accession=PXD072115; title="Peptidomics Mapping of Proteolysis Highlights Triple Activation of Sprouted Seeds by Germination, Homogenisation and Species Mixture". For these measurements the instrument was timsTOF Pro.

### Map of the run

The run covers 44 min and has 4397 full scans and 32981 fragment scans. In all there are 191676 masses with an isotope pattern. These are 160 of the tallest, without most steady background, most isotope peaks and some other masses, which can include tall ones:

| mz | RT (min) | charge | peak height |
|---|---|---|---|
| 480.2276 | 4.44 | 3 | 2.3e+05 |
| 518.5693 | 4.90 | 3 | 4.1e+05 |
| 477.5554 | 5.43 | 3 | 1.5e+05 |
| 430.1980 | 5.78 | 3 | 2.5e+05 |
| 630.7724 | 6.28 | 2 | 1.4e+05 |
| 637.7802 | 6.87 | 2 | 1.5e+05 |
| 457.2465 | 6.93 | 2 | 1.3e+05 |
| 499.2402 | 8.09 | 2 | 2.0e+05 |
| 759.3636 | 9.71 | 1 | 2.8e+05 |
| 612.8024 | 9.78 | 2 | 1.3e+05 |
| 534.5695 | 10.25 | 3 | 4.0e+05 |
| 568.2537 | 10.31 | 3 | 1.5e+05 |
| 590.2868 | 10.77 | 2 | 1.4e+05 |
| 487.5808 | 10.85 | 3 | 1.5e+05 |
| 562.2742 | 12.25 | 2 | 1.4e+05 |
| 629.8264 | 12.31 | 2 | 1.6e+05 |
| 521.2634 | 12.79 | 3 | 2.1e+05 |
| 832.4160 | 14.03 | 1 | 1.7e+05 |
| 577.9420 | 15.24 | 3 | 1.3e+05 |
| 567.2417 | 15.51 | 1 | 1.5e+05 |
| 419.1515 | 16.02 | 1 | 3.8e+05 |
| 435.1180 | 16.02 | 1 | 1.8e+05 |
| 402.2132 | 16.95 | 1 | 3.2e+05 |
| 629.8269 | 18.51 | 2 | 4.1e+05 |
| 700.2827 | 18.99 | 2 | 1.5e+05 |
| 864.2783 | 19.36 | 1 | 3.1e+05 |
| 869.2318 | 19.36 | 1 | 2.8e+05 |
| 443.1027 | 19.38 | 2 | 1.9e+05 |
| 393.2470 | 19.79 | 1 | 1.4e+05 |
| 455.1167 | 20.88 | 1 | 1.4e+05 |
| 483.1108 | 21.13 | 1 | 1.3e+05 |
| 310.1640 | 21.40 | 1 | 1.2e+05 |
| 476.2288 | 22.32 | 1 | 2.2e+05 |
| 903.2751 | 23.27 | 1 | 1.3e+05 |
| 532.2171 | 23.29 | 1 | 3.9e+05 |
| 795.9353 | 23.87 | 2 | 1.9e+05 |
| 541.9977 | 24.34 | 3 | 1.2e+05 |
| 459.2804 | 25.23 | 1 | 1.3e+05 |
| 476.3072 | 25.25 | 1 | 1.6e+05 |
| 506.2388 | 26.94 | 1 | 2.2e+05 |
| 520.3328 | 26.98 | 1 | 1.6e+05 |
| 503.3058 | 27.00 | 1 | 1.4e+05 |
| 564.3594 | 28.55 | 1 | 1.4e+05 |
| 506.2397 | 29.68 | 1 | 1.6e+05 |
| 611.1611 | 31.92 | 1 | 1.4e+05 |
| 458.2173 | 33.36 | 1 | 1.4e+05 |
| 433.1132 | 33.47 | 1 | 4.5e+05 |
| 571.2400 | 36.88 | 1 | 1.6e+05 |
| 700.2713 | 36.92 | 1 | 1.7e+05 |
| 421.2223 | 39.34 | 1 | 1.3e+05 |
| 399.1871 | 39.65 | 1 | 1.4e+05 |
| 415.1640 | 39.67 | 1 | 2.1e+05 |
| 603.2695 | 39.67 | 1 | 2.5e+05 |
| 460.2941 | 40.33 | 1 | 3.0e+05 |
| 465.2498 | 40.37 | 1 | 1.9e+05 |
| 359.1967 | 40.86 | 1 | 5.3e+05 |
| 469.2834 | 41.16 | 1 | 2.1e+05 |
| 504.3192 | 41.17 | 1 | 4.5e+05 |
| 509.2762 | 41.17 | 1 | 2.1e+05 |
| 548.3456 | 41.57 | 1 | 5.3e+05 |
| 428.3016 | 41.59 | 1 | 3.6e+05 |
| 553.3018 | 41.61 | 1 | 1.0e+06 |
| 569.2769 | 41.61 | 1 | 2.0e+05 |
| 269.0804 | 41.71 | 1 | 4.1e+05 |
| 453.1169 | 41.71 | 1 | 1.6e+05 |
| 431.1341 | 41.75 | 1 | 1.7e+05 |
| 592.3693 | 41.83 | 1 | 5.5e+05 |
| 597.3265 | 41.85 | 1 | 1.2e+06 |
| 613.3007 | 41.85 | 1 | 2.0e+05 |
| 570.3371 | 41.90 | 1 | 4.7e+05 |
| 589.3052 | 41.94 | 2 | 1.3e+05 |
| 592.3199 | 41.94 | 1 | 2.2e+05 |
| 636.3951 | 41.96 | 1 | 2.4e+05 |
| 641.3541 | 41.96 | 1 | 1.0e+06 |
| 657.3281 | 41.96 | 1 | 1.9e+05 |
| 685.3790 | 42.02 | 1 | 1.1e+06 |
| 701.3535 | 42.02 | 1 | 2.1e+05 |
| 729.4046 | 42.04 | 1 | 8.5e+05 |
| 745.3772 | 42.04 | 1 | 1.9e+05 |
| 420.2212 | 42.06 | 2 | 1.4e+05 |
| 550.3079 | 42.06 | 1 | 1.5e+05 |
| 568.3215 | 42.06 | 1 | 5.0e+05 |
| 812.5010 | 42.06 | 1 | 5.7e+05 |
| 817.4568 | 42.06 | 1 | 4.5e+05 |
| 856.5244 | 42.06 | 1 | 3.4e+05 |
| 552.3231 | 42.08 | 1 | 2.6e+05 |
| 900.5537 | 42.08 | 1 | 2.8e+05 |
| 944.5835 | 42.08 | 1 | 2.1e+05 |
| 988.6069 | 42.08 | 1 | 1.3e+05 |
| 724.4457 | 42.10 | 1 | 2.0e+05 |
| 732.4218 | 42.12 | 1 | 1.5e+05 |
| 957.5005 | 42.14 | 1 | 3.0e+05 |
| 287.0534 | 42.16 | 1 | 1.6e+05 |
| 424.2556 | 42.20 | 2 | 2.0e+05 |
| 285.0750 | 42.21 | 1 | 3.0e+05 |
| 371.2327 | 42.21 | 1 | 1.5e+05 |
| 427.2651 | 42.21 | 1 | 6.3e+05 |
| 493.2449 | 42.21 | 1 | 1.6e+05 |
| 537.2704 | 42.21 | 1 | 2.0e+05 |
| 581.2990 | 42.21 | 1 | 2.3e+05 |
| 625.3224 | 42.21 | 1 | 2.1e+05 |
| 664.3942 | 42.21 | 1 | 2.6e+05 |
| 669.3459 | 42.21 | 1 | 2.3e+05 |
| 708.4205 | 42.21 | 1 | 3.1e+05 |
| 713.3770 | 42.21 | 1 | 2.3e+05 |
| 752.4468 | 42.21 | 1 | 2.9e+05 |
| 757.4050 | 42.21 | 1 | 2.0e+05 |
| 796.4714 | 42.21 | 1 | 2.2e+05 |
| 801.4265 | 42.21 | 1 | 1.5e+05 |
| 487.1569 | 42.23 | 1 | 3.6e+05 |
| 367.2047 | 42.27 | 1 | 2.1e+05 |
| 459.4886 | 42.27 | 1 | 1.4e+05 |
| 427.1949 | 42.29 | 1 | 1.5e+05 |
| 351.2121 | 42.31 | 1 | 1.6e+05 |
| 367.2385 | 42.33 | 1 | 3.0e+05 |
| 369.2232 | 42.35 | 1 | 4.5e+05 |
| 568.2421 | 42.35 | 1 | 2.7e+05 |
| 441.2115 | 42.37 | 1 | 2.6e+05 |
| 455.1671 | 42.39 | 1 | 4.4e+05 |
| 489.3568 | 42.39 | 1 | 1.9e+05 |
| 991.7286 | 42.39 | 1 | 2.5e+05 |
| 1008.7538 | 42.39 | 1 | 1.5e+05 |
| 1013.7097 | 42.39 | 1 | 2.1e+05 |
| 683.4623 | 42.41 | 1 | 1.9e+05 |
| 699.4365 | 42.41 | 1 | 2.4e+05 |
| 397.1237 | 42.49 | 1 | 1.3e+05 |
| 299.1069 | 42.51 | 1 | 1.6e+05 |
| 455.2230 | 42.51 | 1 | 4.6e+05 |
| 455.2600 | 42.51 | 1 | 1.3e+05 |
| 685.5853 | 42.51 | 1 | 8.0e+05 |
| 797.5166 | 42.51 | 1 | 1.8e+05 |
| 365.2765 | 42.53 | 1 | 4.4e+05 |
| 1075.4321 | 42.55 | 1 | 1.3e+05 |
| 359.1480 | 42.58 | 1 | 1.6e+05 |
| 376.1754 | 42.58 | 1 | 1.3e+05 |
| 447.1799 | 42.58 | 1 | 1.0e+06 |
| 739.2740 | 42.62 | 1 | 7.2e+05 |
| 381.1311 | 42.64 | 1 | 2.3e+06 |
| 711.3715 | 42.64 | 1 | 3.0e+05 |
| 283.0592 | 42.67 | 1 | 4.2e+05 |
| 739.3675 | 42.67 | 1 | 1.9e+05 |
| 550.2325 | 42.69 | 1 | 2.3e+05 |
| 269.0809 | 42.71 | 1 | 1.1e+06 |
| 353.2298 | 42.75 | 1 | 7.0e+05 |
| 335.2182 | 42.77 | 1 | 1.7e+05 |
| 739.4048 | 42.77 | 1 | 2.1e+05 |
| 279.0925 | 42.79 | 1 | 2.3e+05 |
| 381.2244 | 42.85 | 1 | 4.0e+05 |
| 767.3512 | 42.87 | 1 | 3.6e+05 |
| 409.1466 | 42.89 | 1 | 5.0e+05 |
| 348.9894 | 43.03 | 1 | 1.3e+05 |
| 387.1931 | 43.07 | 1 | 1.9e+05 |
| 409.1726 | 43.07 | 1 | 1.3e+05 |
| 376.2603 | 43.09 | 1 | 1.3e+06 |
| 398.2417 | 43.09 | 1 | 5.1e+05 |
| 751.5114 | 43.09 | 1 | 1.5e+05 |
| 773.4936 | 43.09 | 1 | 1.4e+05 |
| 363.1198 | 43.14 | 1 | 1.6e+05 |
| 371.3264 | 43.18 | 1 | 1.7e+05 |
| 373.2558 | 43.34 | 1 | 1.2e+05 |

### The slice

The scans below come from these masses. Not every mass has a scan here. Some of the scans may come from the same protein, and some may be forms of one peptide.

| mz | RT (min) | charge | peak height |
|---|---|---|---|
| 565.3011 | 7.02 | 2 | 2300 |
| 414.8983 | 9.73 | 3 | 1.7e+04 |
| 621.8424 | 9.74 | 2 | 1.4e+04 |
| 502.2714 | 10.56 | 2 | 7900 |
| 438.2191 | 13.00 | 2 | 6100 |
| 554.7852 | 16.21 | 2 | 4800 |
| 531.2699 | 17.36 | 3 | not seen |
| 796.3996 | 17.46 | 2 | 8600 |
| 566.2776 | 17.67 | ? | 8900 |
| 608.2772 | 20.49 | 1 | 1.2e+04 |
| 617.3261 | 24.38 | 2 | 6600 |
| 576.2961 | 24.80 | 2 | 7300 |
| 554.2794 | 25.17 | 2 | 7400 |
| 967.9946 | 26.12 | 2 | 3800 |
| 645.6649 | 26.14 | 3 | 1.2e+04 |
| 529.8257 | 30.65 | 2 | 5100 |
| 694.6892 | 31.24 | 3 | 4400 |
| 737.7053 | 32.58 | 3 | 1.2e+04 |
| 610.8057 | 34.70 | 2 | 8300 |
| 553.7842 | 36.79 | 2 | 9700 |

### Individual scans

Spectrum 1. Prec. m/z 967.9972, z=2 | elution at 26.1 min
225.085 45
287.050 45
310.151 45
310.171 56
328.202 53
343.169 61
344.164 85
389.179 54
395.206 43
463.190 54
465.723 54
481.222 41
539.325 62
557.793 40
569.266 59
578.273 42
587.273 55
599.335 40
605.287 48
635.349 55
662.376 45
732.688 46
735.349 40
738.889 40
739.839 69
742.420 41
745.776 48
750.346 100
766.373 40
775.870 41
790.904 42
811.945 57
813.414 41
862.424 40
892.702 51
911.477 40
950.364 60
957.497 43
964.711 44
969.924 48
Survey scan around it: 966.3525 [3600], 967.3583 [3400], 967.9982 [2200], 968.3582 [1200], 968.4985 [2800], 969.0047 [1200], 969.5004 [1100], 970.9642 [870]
Ranking: no reliable match

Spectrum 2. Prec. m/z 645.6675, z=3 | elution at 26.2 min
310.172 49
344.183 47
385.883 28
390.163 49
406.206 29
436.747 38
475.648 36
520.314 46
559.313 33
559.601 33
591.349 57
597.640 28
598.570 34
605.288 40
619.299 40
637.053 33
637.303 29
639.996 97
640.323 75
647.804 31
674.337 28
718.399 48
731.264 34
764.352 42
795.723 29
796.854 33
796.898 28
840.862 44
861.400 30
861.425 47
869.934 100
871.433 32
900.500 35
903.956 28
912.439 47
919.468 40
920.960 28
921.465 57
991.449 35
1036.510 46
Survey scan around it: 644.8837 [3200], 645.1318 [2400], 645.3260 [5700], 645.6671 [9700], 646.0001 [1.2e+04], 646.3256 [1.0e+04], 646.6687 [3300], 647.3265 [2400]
Ranking:
1. PVFDKVDVNGDSAAPIYK (fairly high)
Source protein: Glutathione peroxidase (LOC101488996, A0A1S2YEV0)
Assignments:
310.172 49 y2
344.183 47 n/a
385.883 28 n/a
390.163 49 n/a
406.206 29 n/a
436.747 38 n/a
475.648 36 n/a
520.314 46 y4
559.313 33 n/a
559.601 33 n/a
591.349 57 y5
597.640 28 n/a
598.570 34 n/a
605.288 40 n/a
619.299 40 n/a
637.053 33 n/a
637.303 29 b12²⁺
639.996 97 prec-NH3³⁺
640.323 75 n/a
647.804 31 n/a
674.337 28 n/a
718.399 48 n/a
731.264 34 n/a
764.352 42 n/a
795.723 29 n/a
796.854 33 n/a
796.898 28 n/a
840.862 44 n/a
861.400 30 n/a
861.425 47 y16-NH3²⁺
869.934 100 y16²⁺
871.433 32 n/a
900.500 35 n/a
903.956 28 n/a
912.439 47 n/a
919.468 40 y17²⁺
920.960 28 n/a
921.465 57 y9
991.449 35 n/a
1036.510 46 n/a

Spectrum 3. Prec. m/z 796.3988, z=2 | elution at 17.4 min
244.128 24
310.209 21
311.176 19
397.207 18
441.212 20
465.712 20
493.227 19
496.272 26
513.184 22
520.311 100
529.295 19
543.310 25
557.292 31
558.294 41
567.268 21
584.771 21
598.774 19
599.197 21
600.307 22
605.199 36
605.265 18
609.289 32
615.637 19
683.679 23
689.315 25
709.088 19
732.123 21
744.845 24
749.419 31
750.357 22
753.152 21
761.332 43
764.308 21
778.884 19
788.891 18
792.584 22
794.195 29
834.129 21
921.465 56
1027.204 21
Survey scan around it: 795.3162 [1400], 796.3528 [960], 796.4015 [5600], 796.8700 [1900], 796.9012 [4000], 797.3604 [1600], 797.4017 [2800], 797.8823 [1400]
Against scan 2, the neutral mass is about 343.20 Da lighter. Shared peaks include that scan's y4 and y9. Moved by the same mass, divided by the ion's charge: scan 2's b12²⁺ to 465.712 (b9²⁺ here).
Ranking:
1. DKVDVNGDSAAPIYK (medium)
Source protein: Glutathione peroxidase (LOC101488996, A0A1S2YEV0), if the peptide is right
Assignments:
244.128 24 b2
310.209 21 n/a
311.176 19 n/a
397.207 18 n/a
441.212 20 n/a
465.712 20 b9²⁺
493.227 19 n/a
496.272 26 n/a
513.184 22 n/a
520.311 100 y4
529.295 19 a5
543.310 25 n/a
557.292 31 b5
558.294 41 n/a
567.268 21 n/a
584.771 21 n/a
598.774 19 n/a
599.197 21 n/a
600.307 22 n/a
605.199 36 n/a
605.265 18 n/a
609.289 32 n/a
615.637 19 n/a
683.679 23 n/a
689.315 25 n/a
709.088 19 n/a
732.123 21 n/a
744.845 24 n/a
749.419 31 y7
750.357 22 n/a
753.152 21 n/a
761.332 43 n/a
764.308 21 n/a
778.884 19 n/a
788.891 18 n/a
792.584 22 n/a
794.195 29 n/a
834.129 21 n/a
921.465 56 y9
1027.204 21 n/a

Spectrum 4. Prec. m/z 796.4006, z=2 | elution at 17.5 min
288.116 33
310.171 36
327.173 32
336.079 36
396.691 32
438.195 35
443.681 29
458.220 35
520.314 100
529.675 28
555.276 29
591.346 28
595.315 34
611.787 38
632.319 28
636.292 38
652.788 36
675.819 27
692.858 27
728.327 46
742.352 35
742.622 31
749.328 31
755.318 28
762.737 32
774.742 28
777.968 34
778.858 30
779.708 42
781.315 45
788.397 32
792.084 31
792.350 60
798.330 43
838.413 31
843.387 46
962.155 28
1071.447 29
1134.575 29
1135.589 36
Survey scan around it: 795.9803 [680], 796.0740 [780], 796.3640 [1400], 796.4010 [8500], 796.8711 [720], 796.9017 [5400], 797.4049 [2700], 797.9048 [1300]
Relative to scan 2, this peptide measures about 343.19 Da lighter. Recurring here: scan 2's y2, y4 and y5.
Ranking:
1. DKVDVNGDSAAPIYK (medium)
Source protein: Glutathione peroxidase (LOC101488996, A0A1S2YEV0), if the peptide is right
Assignments:
288.116 33 n/a
310.171 36 y2
327.173 32 n/a
336.079 36 n/a
396.691 32 n/a
438.195 35 n/a
443.681 29 n/a
458.220 35 b4
520.314 100 y4
529.675 28 n/a
555.276 29 n/a
591.346 28 y5
595.315 34 n/a
611.787 38 n/a
632.319 28 n/a
636.292 38 n/a
652.788 36 n/a
675.819 27 n/a
692.858 27 n/a
728.327 46 n/a
742.352 35 n/a
742.622 31 n/a
749.328 31 n/a
755.318 28 n/a
762.737 32 n/a
774.742 28 n/a
777.968 34 n/a
778.858 30 n/a
779.708 42 n/a
781.315 45 n/a
788.397 32 n/a
792.084 31 n/a
792.350 60 n/a
798.330 43 n/a
838.413 31 n/a
843.387 46 b8
962.155 28 n/a
1071.447 29 n/a
1134.575 29 y11
1135.589 36 n/a

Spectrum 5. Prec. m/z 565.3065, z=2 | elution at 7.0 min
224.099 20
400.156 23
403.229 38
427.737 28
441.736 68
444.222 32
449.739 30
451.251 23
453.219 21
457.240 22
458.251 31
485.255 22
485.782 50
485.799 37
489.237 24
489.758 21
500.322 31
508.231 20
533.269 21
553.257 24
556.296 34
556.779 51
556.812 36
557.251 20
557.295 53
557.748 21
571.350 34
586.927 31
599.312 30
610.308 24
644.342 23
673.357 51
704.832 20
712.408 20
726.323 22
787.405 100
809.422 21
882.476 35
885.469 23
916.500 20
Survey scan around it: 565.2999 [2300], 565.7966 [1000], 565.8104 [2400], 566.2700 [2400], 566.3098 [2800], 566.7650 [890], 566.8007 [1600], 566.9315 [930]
Ranking:
1. VDKNGNVVER (medium)
Source protein: Glutathione peroxidase (LOC101488996, A0A1S2YEV0), if the peptide is right
Assignments:
224.099 20 n/a
400.156 23 n/a
403.229 38 y3
427.737 28 n/a
441.736 68 n/a
444.222 32 n/a
449.739 30 y8-NH3²⁺
451.251 23 n/a
453.219 21 n/a
457.240 22 b4
458.251 31 y8²⁺
485.255 22 n/a
485.782 50 n/a
485.799 37 n/a
489.237 24 n/a
489.758 21 n/a
500.322 31 n/a
508.231 20 n/a
533.269 21 n/a
553.257 24 n/a
556.296 34 prec-H2O²⁺
556.779 51 n/a
556.812 36 n/a
557.251 20 n/a
557.295 53 n/a
557.748 21 n/a
571.350 34 n/a
586.927 31 n/a
599.312 30 y5-NH3
610.308 24 n/a
644.342 23 n/a
673.357 51 y6
704.832 20 n/a
712.408 20 n/a
726.323 22 n/a
787.405 100 y7
809.422 21 n/a
882.476 35 n/a
885.469 23 n/a
916.500 20 n/a

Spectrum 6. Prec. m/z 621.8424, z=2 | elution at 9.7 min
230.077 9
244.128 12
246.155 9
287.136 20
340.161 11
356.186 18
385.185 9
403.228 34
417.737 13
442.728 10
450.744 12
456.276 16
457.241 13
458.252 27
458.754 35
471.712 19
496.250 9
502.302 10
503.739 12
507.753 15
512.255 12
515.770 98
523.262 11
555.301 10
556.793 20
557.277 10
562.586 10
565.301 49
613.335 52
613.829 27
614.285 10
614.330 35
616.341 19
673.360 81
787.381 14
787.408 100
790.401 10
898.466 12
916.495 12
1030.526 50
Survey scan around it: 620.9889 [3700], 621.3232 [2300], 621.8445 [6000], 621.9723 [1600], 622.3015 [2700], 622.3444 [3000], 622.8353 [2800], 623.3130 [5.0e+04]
Ranking:
1. LVDKNGNVVER (high)
Source protein: Glutathione peroxidase (LOC101488996, A0A1S2YEV0)
Assignments:
230.077 9 n/a
244.128 12 int(DK)
246.155 9 n/a
287.136 20 y2-NH3
340.161 11 n/a
356.186 18 n/a
385.185 9 int(NGNV)
403.228 34 y3
417.737 13 n/a
442.728 10 n/a
450.744 12 n/a
456.276 16 b4
457.241 13 int(VDKN)
458.252 27 y8²⁺
458.754 35 n/a
471.712 19 n/a
496.250 9 n/a
502.302 10 y4
503.739 12 n/a
507.753 15 n/a
512.255 12 n/a
515.770 98 y9²⁺
523.262 11 n/a
555.301 10 n/a
556.793 20 y10-NH3²⁺
557.277 10 n/a
562.586 10 n/a
565.301 49 y10²⁺
613.335 52 prec-NH3²⁺
613.829 27 n/a
614.285 10 n/a
614.330 35 n/a
616.341 19 y5
673.360 81 y6
787.381 14 n/a
787.408 100 y7
790.401 10 n/a
898.466 12 y8-NH3
916.495 12 n/a
1030.526 50 y9

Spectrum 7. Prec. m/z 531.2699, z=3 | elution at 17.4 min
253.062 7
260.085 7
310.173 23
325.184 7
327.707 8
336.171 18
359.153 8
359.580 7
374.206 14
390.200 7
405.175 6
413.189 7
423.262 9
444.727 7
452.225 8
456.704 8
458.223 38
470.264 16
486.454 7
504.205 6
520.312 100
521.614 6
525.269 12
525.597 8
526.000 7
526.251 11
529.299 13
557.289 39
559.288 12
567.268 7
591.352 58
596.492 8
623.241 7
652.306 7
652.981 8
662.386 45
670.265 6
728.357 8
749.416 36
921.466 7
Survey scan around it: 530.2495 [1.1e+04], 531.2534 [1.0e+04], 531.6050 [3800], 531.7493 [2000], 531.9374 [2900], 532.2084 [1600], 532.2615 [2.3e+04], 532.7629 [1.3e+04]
Against scan 2, the neutral mass is about 343.19 Da lighter. Recurring here: scan 2's y2, y4, y5 and y9.
Ranking:
1. DKVDVNGDSAAPIYK (high)
Source protein: Glutathione peroxidase (LOC101488996, A0A1S2YEV0)
Assignments:
253.062 7 n/a
260.085 7 int(GDS)
310.173 23 y2
325.184 7 b3-H2O
327.707 8 n/a
336.171 18 b6²⁺
359.153 8 n/a
359.580 7 n/a
374.206 14 int(PIY)
390.200 7 n/a
405.175 6 n/a
413.189 7 b8-H2O²⁺
423.262 9 y3
444.727 7 n/a
452.225 8 y9-H2O²⁺
456.704 8 b9-H2O²⁺
458.223 38 b4
470.264 16 n/a
486.454 7 n/a
504.205 6 n/a
520.312 100 y4
521.614 6 n/a
525.269 12 prec-H2O³⁺
525.597 8 prec-NH3³⁺
526.000 7 n/a
526.251 11 n/a
529.299 13 a5
557.289 39 b5
559.288 12 y11-NH3²⁺
567.268 7 n/a
591.352 58 y5
596.492 8 n/a
623.241 7 n/a
652.306 7 n/a
652.981 8 n/a
662.386 45 y6
670.265 6 n/a
728.357 8 b7
749.416 36 y7
921.466 7 y9

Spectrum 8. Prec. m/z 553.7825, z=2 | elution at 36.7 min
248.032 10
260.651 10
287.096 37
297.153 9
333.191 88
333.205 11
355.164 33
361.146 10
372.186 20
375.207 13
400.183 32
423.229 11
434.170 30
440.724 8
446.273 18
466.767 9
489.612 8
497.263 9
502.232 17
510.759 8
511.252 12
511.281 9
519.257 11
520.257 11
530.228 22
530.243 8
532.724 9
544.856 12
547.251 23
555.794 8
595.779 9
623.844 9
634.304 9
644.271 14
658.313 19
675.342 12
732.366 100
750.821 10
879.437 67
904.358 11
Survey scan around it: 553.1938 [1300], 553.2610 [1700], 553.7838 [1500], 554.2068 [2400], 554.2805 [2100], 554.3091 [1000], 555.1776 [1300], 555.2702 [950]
Ranking:
1. GGLFGDNIKW (high)
Source protein: Glutathione peroxidase (LOC101488996, A0A1S2YEV0)
Assignments:
248.032 10 n/a
260.651 10 n/a
287.096 37 int(GDN)
297.153 9 n/a
333.191 88 y2
333.205 11 n/a
355.164 33 n/a
361.146 10 n/a
372.186 20 n/a
375.207 13 b4
400.183 32 int(GDNI)
423.229 11 n/a
434.170 30 n/a
440.724 8 n/a
446.273 18 y3
466.767 9 n/a
489.612 8 n/a
497.263 9 n/a
502.232 17 n/a
510.759 8 n/a
511.252 12 n/a
511.281 9 n/a
519.257 11 a6
520.257 11 n/a
530.228 22 n/a
530.243 8 n/a
532.724 9 n/a
544.856 12 n/a
547.251 23 b6
555.794 8 n/a
595.779 9 n/a
623.844 9 n/a
634.304 9 n/a
644.271 14 b7-NH3
658.313 19 y5-NH3
675.342 12 y5
732.366 100 y6
750.821 10 n/a
879.437 67 y7
904.358 11 n/a

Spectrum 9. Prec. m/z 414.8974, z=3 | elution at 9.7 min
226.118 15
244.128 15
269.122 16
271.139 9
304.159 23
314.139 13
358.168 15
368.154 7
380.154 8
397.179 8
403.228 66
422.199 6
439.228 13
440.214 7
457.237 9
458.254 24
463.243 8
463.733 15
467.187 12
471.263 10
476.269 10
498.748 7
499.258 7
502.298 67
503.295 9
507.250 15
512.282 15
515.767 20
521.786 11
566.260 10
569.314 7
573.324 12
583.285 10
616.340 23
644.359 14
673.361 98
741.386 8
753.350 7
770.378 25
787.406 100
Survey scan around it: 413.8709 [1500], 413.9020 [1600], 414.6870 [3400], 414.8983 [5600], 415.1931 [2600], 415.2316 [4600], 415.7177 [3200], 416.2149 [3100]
The same neutral mass as scan 6, in a different charge state and at about the same time. The peaks in common include that scan's y3, y4, y5, y6, y7, y8²⁺ and y9²⁺.
Ranking:
1. LVDKNGNVVER (high)
Source protein: Glutathione peroxidase (LOC101488996, A0A1S2YEV0)
Assignments:
226.118 15 n/a
244.128 15 int(DK)
269.122 16 n/a
271.139 9 int(GNV)
304.159 23 y2
314.139 13 n/a
358.168 15 int(DKN)
368.154 7 n/a
380.154 8 n/a
397.179 8 n/a
403.228 66 y3
422.199 6 n/a
439.228 13 n/a
440.214 7 n/a
457.237 9 int(VDKN)
458.254 24 y8²⁺
463.243 8 n/a
463.733 15 n/a
467.187 12 n/a
471.263 10 n/a
476.269 10 n/a
498.748 7 n/a
499.258 7 n/a
502.298 67 y4
503.295 9 n/a
507.250 15 y9-NH3²⁺
512.282 15 n/a
515.767 20 y9²⁺
521.786 11 n/a
566.260 10 n/a
569.314 7 n/a
573.324 12 n/a
583.285 10 n/a
616.340 23 y5
644.359 14 n/a
673.361 98 y6
741.386 8 b7
753.350 7 n/a
770.378 25 y7-NH3
787.406 100 y7

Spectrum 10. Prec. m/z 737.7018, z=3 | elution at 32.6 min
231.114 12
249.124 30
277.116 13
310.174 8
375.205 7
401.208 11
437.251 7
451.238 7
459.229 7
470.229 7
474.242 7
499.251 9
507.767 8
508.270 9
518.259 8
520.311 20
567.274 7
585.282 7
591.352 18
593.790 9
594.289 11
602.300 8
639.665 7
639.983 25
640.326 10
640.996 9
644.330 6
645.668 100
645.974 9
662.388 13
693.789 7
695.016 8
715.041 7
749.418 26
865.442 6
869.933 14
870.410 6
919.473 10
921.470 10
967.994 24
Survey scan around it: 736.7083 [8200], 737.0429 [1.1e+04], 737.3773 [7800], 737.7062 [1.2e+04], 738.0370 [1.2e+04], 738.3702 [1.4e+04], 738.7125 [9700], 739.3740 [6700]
Against scan 2, the neutral mass is about 276.10 Da heavier. The peaks in common include that scan's y2, y4, y5, y9, y16²⁺ and y17²⁺.
Ranking:
1. EFPVFDKVDVNGDSAAPIYK (high)
Source protein: Glutathione peroxidase (LOC101488996, A0A1S2YEV0)
Assignments:
231.114 12 n/a
249.124 30 a2
277.116 13 b2
310.174 8 y2
375.205 7 n/a
401.208 11 n/a
437.251 7 n/a
451.238 7 n/a
459.229 7 n/a
470.229 7 n/a
474.242 7 n/a
499.251 9 n/a
507.767 8 n/a
508.270 9 n/a
518.259 8 y10²⁺
520.311 20 y4
567.274 7 n/a
585.282 7 n/a
591.352 18 y5
593.790 9 n/a
594.289 11 n/a
602.300 8 b5-H2O
639.665 7 n/a
639.983 25 n/a
640.326 10 n/a
640.996 9 n/a
644.330 6 n/a
645.668 100 y18³⁺
645.974 9 n/a
662.388 13 y6
693.789 7 n/a
695.016 8 n/a
715.041 7 n/a
749.418 26 y7
865.442 6 n/a
869.933 14 y16²⁺
870.410 6 n/a
919.473 10 y17²⁺
921.470 10 y9
967.994 24 y18²⁺

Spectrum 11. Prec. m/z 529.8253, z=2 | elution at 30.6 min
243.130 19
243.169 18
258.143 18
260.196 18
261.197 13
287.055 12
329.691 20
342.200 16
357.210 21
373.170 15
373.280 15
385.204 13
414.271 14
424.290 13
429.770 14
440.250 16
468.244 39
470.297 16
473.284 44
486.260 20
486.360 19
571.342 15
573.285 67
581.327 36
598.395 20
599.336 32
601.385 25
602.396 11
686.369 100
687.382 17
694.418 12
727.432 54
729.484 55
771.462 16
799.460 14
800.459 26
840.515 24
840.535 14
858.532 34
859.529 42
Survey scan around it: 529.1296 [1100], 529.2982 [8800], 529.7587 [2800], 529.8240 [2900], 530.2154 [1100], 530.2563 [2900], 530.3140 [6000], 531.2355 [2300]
Ranking:
1. LSIEKDLLK (high)
Source protein: Glutathione peroxidase (LOC101488996, A0A1S2YEV0)
Assignments:
243.130 19 n/a
243.169 18 y2-NH3
258.143 18 n/a
260.196 18 y2
261.197 13 n/a
287.055 12 n/a
329.691 20 n/a
342.200 16 int(DLL)
357.210 21 int(KDL)
373.170 15 int(EKD)
373.280 15 y3
385.204 13 n/a
414.271 14 n/a
424.290 13 n/a
429.770 14 y7²⁺
440.250 16 n/a
468.244 39 n/a
470.297 16 y4-H2O
473.284 44 y8²⁺
486.260 20 n/a
486.360 19 n/a
571.342 15 b5
573.285 67 n/a
581.327 36 n/a
598.395 20 y5-H2O
599.336 32 n/a
601.385 25 n/a
602.396 11 n/a
686.369 100 b6
687.382 17 n/a
694.418 12 n/a
727.432 54 y6-H2O
729.484 55 n/a
771.462 16 a7
799.460 14 b7
800.459 26 n/a
840.515 24 y7-H2O
840.535 14 n/a
858.532 34 y7
859.529 42 n/a

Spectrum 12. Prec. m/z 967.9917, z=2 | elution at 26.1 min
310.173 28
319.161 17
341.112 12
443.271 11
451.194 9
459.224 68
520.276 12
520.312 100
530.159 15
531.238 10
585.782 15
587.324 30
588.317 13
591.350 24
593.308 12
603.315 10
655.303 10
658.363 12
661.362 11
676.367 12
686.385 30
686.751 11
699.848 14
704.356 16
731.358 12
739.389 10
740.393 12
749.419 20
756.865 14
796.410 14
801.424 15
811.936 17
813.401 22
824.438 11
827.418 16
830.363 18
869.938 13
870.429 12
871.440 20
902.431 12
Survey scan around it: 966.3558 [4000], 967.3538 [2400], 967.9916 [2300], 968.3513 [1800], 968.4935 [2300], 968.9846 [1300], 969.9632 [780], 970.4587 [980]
Same neutral mass as scan 2, at another charge and at about the same time. Recurring here: that scan's y2, y4, y5 and y16²⁺.
Ranking:
1. PVFDKVDVNGDSAAPIYK (high)
Source protein: Glutathione peroxidase (LOC101488996, A0A1S2YEV0)
Assignments:
310.173 28 y2
319.161 17 n/a
341.112 12 n/a
443.271 11 n/a
451.194 9 n/a
459.224 68 b4
520.276 12 n/a
520.312 100 y4
530.159 15 n/a
531.238 10 n/a
585.782 15 n/a
587.324 30 b5
588.317 13 n/a
591.350 24 y5
593.308 12 n/a
603.315 10 n/a
655.303 10 n/a
658.363 12 n/a
661.362 11 n/a
676.367 12 n/a
686.385 30 b6
686.751 11 n/a
699.848 14 n/a
704.356 16 n/a
731.358 12 n/a
739.389 10 n/a
740.393 12 n/a
749.419 20 y7
756.865 14 b15²⁺
796.410 14 y15²⁺
801.424 15 b7
811.936 17 n/a
813.401 22 b16²⁺
824.438 11 n/a
827.418 16 n/a
830.363 18 n/a
869.938 13 y16²⁺
870.429 12 n/a
871.440 20 n/a
902.431 12 n/a

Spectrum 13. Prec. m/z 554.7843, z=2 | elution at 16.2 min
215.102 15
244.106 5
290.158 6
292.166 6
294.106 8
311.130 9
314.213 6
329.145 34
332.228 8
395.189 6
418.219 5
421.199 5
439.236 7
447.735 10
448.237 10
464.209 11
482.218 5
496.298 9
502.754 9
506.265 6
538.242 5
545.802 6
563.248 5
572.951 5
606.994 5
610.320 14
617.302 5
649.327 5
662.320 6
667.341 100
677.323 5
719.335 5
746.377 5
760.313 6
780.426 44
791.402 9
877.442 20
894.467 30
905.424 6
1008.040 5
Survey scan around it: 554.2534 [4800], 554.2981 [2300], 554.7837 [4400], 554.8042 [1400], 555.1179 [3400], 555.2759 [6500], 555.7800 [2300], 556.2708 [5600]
Ranking:
1. DVNLGDYKGK (high)
Source protein: Glutathione peroxidase (LOC101488996, A0A1S2YEV0)
Assignments:
215.102 15 b2
244.106 5 n/a
290.158 6 n/a
292.166 6 int(YK)
294.106 8 n/a
311.130 9 b3-H2O
314.213 6 n/a
329.145 34 b3
332.228 8 y3
395.189 6 n/a
418.219 5 n/a
421.199 5 n/a
439.236 7 n/a
447.735 10 y8²⁺
448.237 10 y8²⁺ iso1
464.209 11 int(GDYK)
482.218 5 b5-NH3
496.298 9 n/a
502.754 9 n/a
506.265 6 n/a
538.242 5 n/a
545.802 6 n/a
563.248 5 n/a
572.951 5 n/a
606.994 5 n/a
610.320 14 y5
617.302 5 n/a
649.327 5 y6-H2O
662.320 6 n/a
667.341 100 y6
677.323 5 n/a
719.335 5 n/a
746.377 5 n/a
760.313 6 b7-NH3
780.426 44 y7
791.402 9 n/a
877.442 20 y8-NH3
894.467 30 y8
905.424 6 b8
1008.040 5 n/a

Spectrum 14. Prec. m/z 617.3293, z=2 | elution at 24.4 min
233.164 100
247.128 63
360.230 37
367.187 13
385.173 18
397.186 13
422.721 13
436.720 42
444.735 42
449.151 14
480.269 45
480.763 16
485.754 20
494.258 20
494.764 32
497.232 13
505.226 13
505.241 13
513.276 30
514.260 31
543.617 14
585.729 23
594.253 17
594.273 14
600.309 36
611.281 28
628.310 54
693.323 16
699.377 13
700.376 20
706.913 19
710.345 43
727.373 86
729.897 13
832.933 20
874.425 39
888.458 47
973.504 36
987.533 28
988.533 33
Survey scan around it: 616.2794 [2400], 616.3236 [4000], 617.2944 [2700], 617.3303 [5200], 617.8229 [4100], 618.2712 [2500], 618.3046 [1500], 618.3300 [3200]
Ranking:
1. FLVDKNGNVVE (medium)
Source protein: Glutathione peroxidase (LOC101488996, A0A1S2YEV0), if the peptide is right
Assignments:
233.164 100 a2
247.128 63 y2
360.230 37 b3
367.187 13 n/a
385.173 18 n/a
397.186 13 n/a
422.721 13 n/a
436.720 42 n/a
444.735 42 b8²⁺
449.151 14 n/a
480.269 45 n/a
480.763 16 n/a
485.754 20 b9-NH3²⁺
494.258 20 b9²⁺
494.764 32 n/a
497.232 13 n/a
505.226 13 n/a
505.241 13 n/a
513.276 30 n/a
514.260 31 n/a
543.617 14 n/a
585.729 23 n/a
594.253 17 n/a
594.273 14 n/a
600.309 36 n/a
611.281 28 n/a
628.310 54 n/a
693.323 16 n/a
699.377 13 b6-H2O
700.376 20 b6-NH3
706.913 19 n/a
710.345 43 n/a
727.373 86 n/a
729.897 13 n/a
832.933 20 n/a
874.425 39 y8
888.458 47 b8
973.504 36 y9
987.533 28 b9
988.533 33 b9 iso1

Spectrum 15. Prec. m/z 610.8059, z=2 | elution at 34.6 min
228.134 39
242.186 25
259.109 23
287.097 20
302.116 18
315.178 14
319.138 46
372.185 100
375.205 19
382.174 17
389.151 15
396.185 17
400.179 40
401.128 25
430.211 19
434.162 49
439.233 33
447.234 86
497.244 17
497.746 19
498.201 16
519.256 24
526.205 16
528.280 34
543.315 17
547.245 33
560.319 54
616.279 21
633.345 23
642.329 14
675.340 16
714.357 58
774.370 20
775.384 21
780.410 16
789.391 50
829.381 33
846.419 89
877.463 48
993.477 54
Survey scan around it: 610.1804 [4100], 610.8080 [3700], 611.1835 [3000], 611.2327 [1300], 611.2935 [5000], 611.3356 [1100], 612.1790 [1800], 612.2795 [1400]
Relative to scan 8, the neutral mass is about 114.05 Da heavier. Recurring here: scan 8's b4 and b6. Shifted by that mass: scan 8's y2 to 447.234 (y3 here), y3 to 560.319 (y4 here), y5 to 789.391 (y6 here), y6 to 846.419 (y7 here), y7 to 993.477 (y8 here).
Ranking:
1. GGLFGDNIKWN (high)
Source protein: Glutathione peroxidase (LOC101488996, A0A1S2YEV0)
Assignments:
228.134 39 b3
242.186 25 int(IK)
259.109 23 n/a
287.097 20 int(GDN)
302.116 18 y2-NH3
315.178 14 n/a
319.138 46 y2
372.185 100 n/a
375.205 19 b4
382.174 17 n/a
389.151 15 n/a
396.185 17 n/a
400.179 40 int(GDNI)
401.128 25 n/a
430.211 19 y3-NH3
434.162 49 n/a
439.233 33 n/a
447.234 86 y3
497.244 17 y8²⁺
497.746 19 y8²⁺ iso1
498.201 16 n/a
519.256 24 a6
526.205 16 n/a
528.280 34 n/a
543.315 17 n/a
547.245 33 b6
560.319 54 y4
616.279 21 n/a
633.345 23 n/a
642.329 14 n/a
675.340 16 n/a
714.357 58 n/a
774.370 20 b8
775.384 21 n/a
780.410 16 n/a
789.391 50 y6
829.381 33 y7-NH3
846.419 89 y7
877.463 48 n/a
993.477 54 y8

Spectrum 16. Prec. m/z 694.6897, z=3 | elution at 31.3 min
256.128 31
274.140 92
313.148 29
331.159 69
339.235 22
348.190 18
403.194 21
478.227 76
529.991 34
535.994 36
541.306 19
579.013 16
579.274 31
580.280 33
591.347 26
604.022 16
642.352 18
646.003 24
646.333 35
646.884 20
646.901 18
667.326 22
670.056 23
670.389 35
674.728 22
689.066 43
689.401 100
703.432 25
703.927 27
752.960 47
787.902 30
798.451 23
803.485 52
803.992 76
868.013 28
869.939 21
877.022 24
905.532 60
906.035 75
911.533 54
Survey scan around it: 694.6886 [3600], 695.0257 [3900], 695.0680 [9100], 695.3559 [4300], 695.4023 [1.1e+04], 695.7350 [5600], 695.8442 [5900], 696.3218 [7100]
Ranking:
1. FPVFDKVDVNGDSAAPIYK (very low)
Source protein: Glutathione peroxidase (LOC101488996, A0A1S2YEV0), if the peptide is right
Assignments:
256.128 31 n/a
274.140 92 n/a
313.148 29 n/a
331.159 69 n/a
339.235 22 n/a
348.190 18 n/a
403.194 21 n/a
478.227 76 n/a
529.991 34 n/a
535.994 36 n/a
541.306 19 n/a
579.013 16 n/a
579.274 31 n/a
580.280 33 n/a
591.347 26 y5
604.022 16 n/a
642.352 18 n/a
646.003 24 n/a
646.333 35 n/a
646.884 20 n/a
646.901 18 n/a
667.326 22 b12²⁺
670.056 23 n/a
670.389 35 n/a
674.728 22 n/a
689.066 43 n/a
689.401 100 n/a
703.432 25 n/a
703.927 27 n/a
752.960 47 n/a
787.902 30 y15-NH3²⁺
798.451 23 n/a
803.485 52 n/a
803.992 76 n/a
868.013 28 n/a
869.939 21 y16²⁺
877.022 24 n/a
905.532 60 n/a
906.035 75 n/a
911.533 54 n/a

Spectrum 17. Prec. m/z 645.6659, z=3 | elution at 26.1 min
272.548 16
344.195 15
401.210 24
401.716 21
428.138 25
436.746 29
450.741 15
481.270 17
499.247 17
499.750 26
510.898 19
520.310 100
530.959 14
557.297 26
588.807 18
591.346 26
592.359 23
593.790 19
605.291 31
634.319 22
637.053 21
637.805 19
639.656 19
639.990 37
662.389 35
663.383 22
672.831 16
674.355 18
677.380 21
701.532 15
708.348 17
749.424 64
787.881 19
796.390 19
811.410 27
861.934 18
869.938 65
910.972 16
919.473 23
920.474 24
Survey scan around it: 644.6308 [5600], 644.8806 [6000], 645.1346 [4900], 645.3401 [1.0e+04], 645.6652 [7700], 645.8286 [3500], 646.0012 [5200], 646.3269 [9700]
Same precursor as scan 2 and at about the same time. The peaks in common include scan 2's y4, y5, y16²⁺ and y17²⁺.
Ranking:
1. PVFDKVDVNGDSAAPIYK (high)
Source protein: Glutathione peroxidase (LOC101488996, A0A1S2YEV0)
Assignments:
272.548 16 n/a
344.195 15 b3
401.210 24 b7²⁺
401.716 21 n/a
428.138 25 n/a
436.746 29 n/a
450.741 15 b8²⁺
481.270 17 n/a
499.247 17 b9-NH3²⁺
499.750 26 n/a
510.898 19 n/a
520.310 100 y4
530.959 14 n/a
557.297 26 n/a
588.807 18 n/a
591.346 26 y5
592.359 23 n/a
593.790 19 b11²⁺
605.291 31 n/a
634.319 22 n/a
637.053 21 n/a
637.805 19 n/a
639.656 19 prec-H2O³⁺
639.990 37 prec-NH3³⁺
662.389 35 y6
663.383 22 n/a
672.831 16 b13²⁺
674.355 18 n/a
677.380 21 n/a
701.532 15 n/a
708.348 17 b14²⁺
749.424 64 y7
787.881 19 y15-NH3²⁺
796.390 19 y15²⁺
811.410 27 n/a
861.934 18 n/a
869.938 65 y16²⁺
910.972 16 y17-NH3²⁺
919.473 23 y17²⁺
920.474 24 n/a

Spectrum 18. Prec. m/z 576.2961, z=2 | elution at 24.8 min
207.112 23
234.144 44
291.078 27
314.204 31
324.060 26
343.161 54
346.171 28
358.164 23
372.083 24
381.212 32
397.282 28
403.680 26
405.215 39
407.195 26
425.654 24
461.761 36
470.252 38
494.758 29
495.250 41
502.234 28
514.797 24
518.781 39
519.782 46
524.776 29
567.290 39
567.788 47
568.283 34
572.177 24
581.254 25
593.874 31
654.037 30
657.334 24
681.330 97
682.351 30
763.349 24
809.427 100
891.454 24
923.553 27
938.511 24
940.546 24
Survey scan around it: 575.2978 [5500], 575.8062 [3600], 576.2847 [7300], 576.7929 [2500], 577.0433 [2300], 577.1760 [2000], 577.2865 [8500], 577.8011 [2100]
Ranking:
1. DNIKWNFSK (high)
Source protein: Glutathione peroxidase (LOC101488996, A0A1S2YEV0)
Assignments:
207.112 23 n/a
234.144 44 y2
291.078 27 n/a
314.204 31 n/a
324.060 26 n/a
343.161 54 b3
346.171 28 n/a
358.164 23 n/a
372.083 24 n/a
381.212 32 y3
397.282 28 n/a
403.680 26 n/a
405.215 39 y6²⁺
407.195 26 n/a
425.654 24 n/a
461.761 36 y7²⁺
470.252 38 n/a
494.758 29 n/a
495.250 41 y4
502.234 28 n/a
514.797 24 n/a
518.781 39 y8²⁺
519.782 46 n/a
524.776 29 n/a
567.290 39 prec-H2O²⁺
567.788 47 prec-H2O²⁺ iso1
568.283 34 n/a
572.177 24 n/a
581.254 25 n/a
593.874 31 n/a
654.037 30 n/a
657.334 24 b5
681.330 97 y5
682.351 30 n/a
763.349 24 n/a
809.427 100 y6
891.454 24 n/a
923.553 27 n/a
938.511 24 n/a
940.546 24 n/a

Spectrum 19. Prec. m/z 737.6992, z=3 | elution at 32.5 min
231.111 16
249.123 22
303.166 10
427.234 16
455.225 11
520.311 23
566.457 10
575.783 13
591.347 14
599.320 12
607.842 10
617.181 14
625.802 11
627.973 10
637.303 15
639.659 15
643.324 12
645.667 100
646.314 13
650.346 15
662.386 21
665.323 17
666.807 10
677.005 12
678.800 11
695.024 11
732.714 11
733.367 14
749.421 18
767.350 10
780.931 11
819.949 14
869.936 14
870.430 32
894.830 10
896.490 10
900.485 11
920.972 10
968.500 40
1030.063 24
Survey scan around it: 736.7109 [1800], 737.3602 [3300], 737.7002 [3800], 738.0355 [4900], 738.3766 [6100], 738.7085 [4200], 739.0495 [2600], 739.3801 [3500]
The same precursor as scan 10 and at about the same time. Recurring here: that scan's y4, y5, y6, y7, y16²⁺ and y18³⁺.
Ranking:
1. EFPVFDKVDVNGDSAAPIYK (fairly high)
Source protein: Glutathione peroxidase (LOC101488996, A0A1S2YEV0)
Assignments:
231.111 16 n/a
249.123 22 a2
303.166 10 n/a
427.234 16 n/a
455.225 11 b4-H2O
520.311 23 y4
566.457 10 n/a
575.783 13 n/a
591.347 14 y5
599.320 12 n/a
607.842 10 n/a
617.181 14 n/a
625.802 11 n/a
627.973 10 n/a
637.303 15 b11-NH3²⁺
639.659 15 n/a
643.324 12 n/a
645.667 100 y18³⁺
646.314 13 n/a
650.346 15 n/a
662.386 21 y6
665.323 17 b12-H2O²⁺
666.807 10 n/a
677.005 12 n/a
678.800 11 n/a
695.024 11 n/a
732.714 11 n/a
733.367 14 n/a
749.421 18 y7
767.350 10 n/a
780.931 11 n/a
819.949 14 n/a
869.936 14 y16²⁺
870.430 32 n/a
894.830 10 n/a
896.490 10 n/a
900.485 11 n/a
920.972 10 n/a
968.500 40 n/a
1030.063 24 n/a

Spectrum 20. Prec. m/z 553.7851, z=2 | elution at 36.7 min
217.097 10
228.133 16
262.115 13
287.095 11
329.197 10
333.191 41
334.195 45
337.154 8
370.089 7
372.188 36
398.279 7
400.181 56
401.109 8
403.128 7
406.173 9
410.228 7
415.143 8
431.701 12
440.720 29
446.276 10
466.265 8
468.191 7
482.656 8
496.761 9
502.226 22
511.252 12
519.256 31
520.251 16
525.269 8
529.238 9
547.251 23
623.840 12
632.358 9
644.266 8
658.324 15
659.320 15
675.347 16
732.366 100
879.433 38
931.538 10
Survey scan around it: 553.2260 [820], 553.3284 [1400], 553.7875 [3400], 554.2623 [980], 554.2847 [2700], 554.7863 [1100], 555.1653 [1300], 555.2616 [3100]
The same precursor as scan 8 and at about the same time. The peaks in common include scan 8's b6, y2, y3, y5, y6 and y7.
Ranking:
1. GGLFGDNIKW (high)
Source protein: Glutathione peroxidase (LOC101488996, A0A1S2YEV0)
Assignments:
217.097 10 n/a
228.133 16 b3
262.115 13 n/a
287.095 11 int(GDN)
329.197 10 n/a
333.191 41 y2
334.195 45 n/a
337.154 8 n/a
370.089 7 n/a
372.188 36 n/a
398.279 7 n/a
400.181 56 int(GDNI)
401.109 8 n/a
403.128 7 n/a
406.173 9 n/a
410.228 7 n/a
415.143 8 n/a
431.701 12 y7-NH3²⁺
440.720 29 n/a
446.276 10 y3
466.265 8 n/a
468.191 7 n/a
482.656 8 n/a
496.761 9 y8²⁺
502.226 22 n/a
511.252 12 n/a
519.256 31 a6
520.251 16 n/a
525.269 8 y9²⁺
529.238 9 b6-H2O
547.251 23 b6
623.840 12 n/a
632.358 9 n/a
644.266 8 b7-NH3
658.324 15 y5-NH3
659.320 15 n/a
675.347 16 y5
732.366 100 y6
879.433 38 y7
931.538 10 n/a

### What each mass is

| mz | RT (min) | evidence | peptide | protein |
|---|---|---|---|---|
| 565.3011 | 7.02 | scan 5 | VDKNGNVVER (uncertain) | Glutathione peroxidase (A0A1S2YEV0), if the peptide is right |
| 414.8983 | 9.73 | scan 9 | LVDKNGNVVER | Glutathione peroxidase (A0A1S2YEV0) |
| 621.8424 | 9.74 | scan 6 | LVDKNGNVVER | Glutathione peroxidase (A0A1S2YEV0) |
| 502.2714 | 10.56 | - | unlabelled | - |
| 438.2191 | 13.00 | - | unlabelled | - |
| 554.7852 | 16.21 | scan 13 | DVNLGDYKGK | Glutathione peroxidase (A0A1S2YEV0) |
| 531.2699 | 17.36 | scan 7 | DKVDVNGDSAAPIYK | Glutathione peroxidase (A0A1S2YEV0) |
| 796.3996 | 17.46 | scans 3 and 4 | DKVDVNGDSAAPIYK (uncertain) | Glutathione peroxidase (A0A1S2YEV0), if the peptide is right |
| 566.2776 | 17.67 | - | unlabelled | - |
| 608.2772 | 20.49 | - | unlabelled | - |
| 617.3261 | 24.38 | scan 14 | FLVDKNGNVVE (uncertain) | Glutathione peroxidase (A0A1S2YEV0), if the peptide is right |
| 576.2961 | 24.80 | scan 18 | DNIKWNFSK | Glutathione peroxidase (A0A1S2YEV0) |
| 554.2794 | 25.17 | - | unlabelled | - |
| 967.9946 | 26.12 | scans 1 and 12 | PVFDKVDVNGDSAAPIYK | Glutathione peroxidase (A0A1S2YEV0) |
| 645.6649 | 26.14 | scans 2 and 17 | PVFDKVDVNGDSAAPIYK | Glutathione peroxidase (A0A1S2YEV0) |
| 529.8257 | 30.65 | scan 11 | LSIEKDLLK | Glutathione peroxidase (A0A1S2YEV0) |
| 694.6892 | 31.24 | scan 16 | FPVFDKVDVNGDSAAPIYK (only a guess) | Glutathione peroxidase (A0A1S2YEV0), if the peptide is right |
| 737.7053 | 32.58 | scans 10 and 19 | EFPVFDKVDVNGDSAAPIYK | Glutathione peroxidase (A0A1S2YEV0) |
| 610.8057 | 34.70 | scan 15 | GGLFGDNIKWN | Glutathione peroxidase (A0A1S2YEV0) |
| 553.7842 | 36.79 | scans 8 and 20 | GGLFGDNIKW | Glutathione peroxidase (A0A1S2YEV0) |

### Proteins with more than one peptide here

- Scans 2, 6, 7, 8, 9, 10, 11, 12, 13, 15, 17, 18, 19 and 20: 9 peptides of Glutathione peroxidase (LOC101488996, A0A1S2YEV0). These scans cover residues 96-105, 170-189, 196-209, 211-221 and 229-237 of its 241 residues. Scans 3, 4, 5, 14 and 16 may belong here too.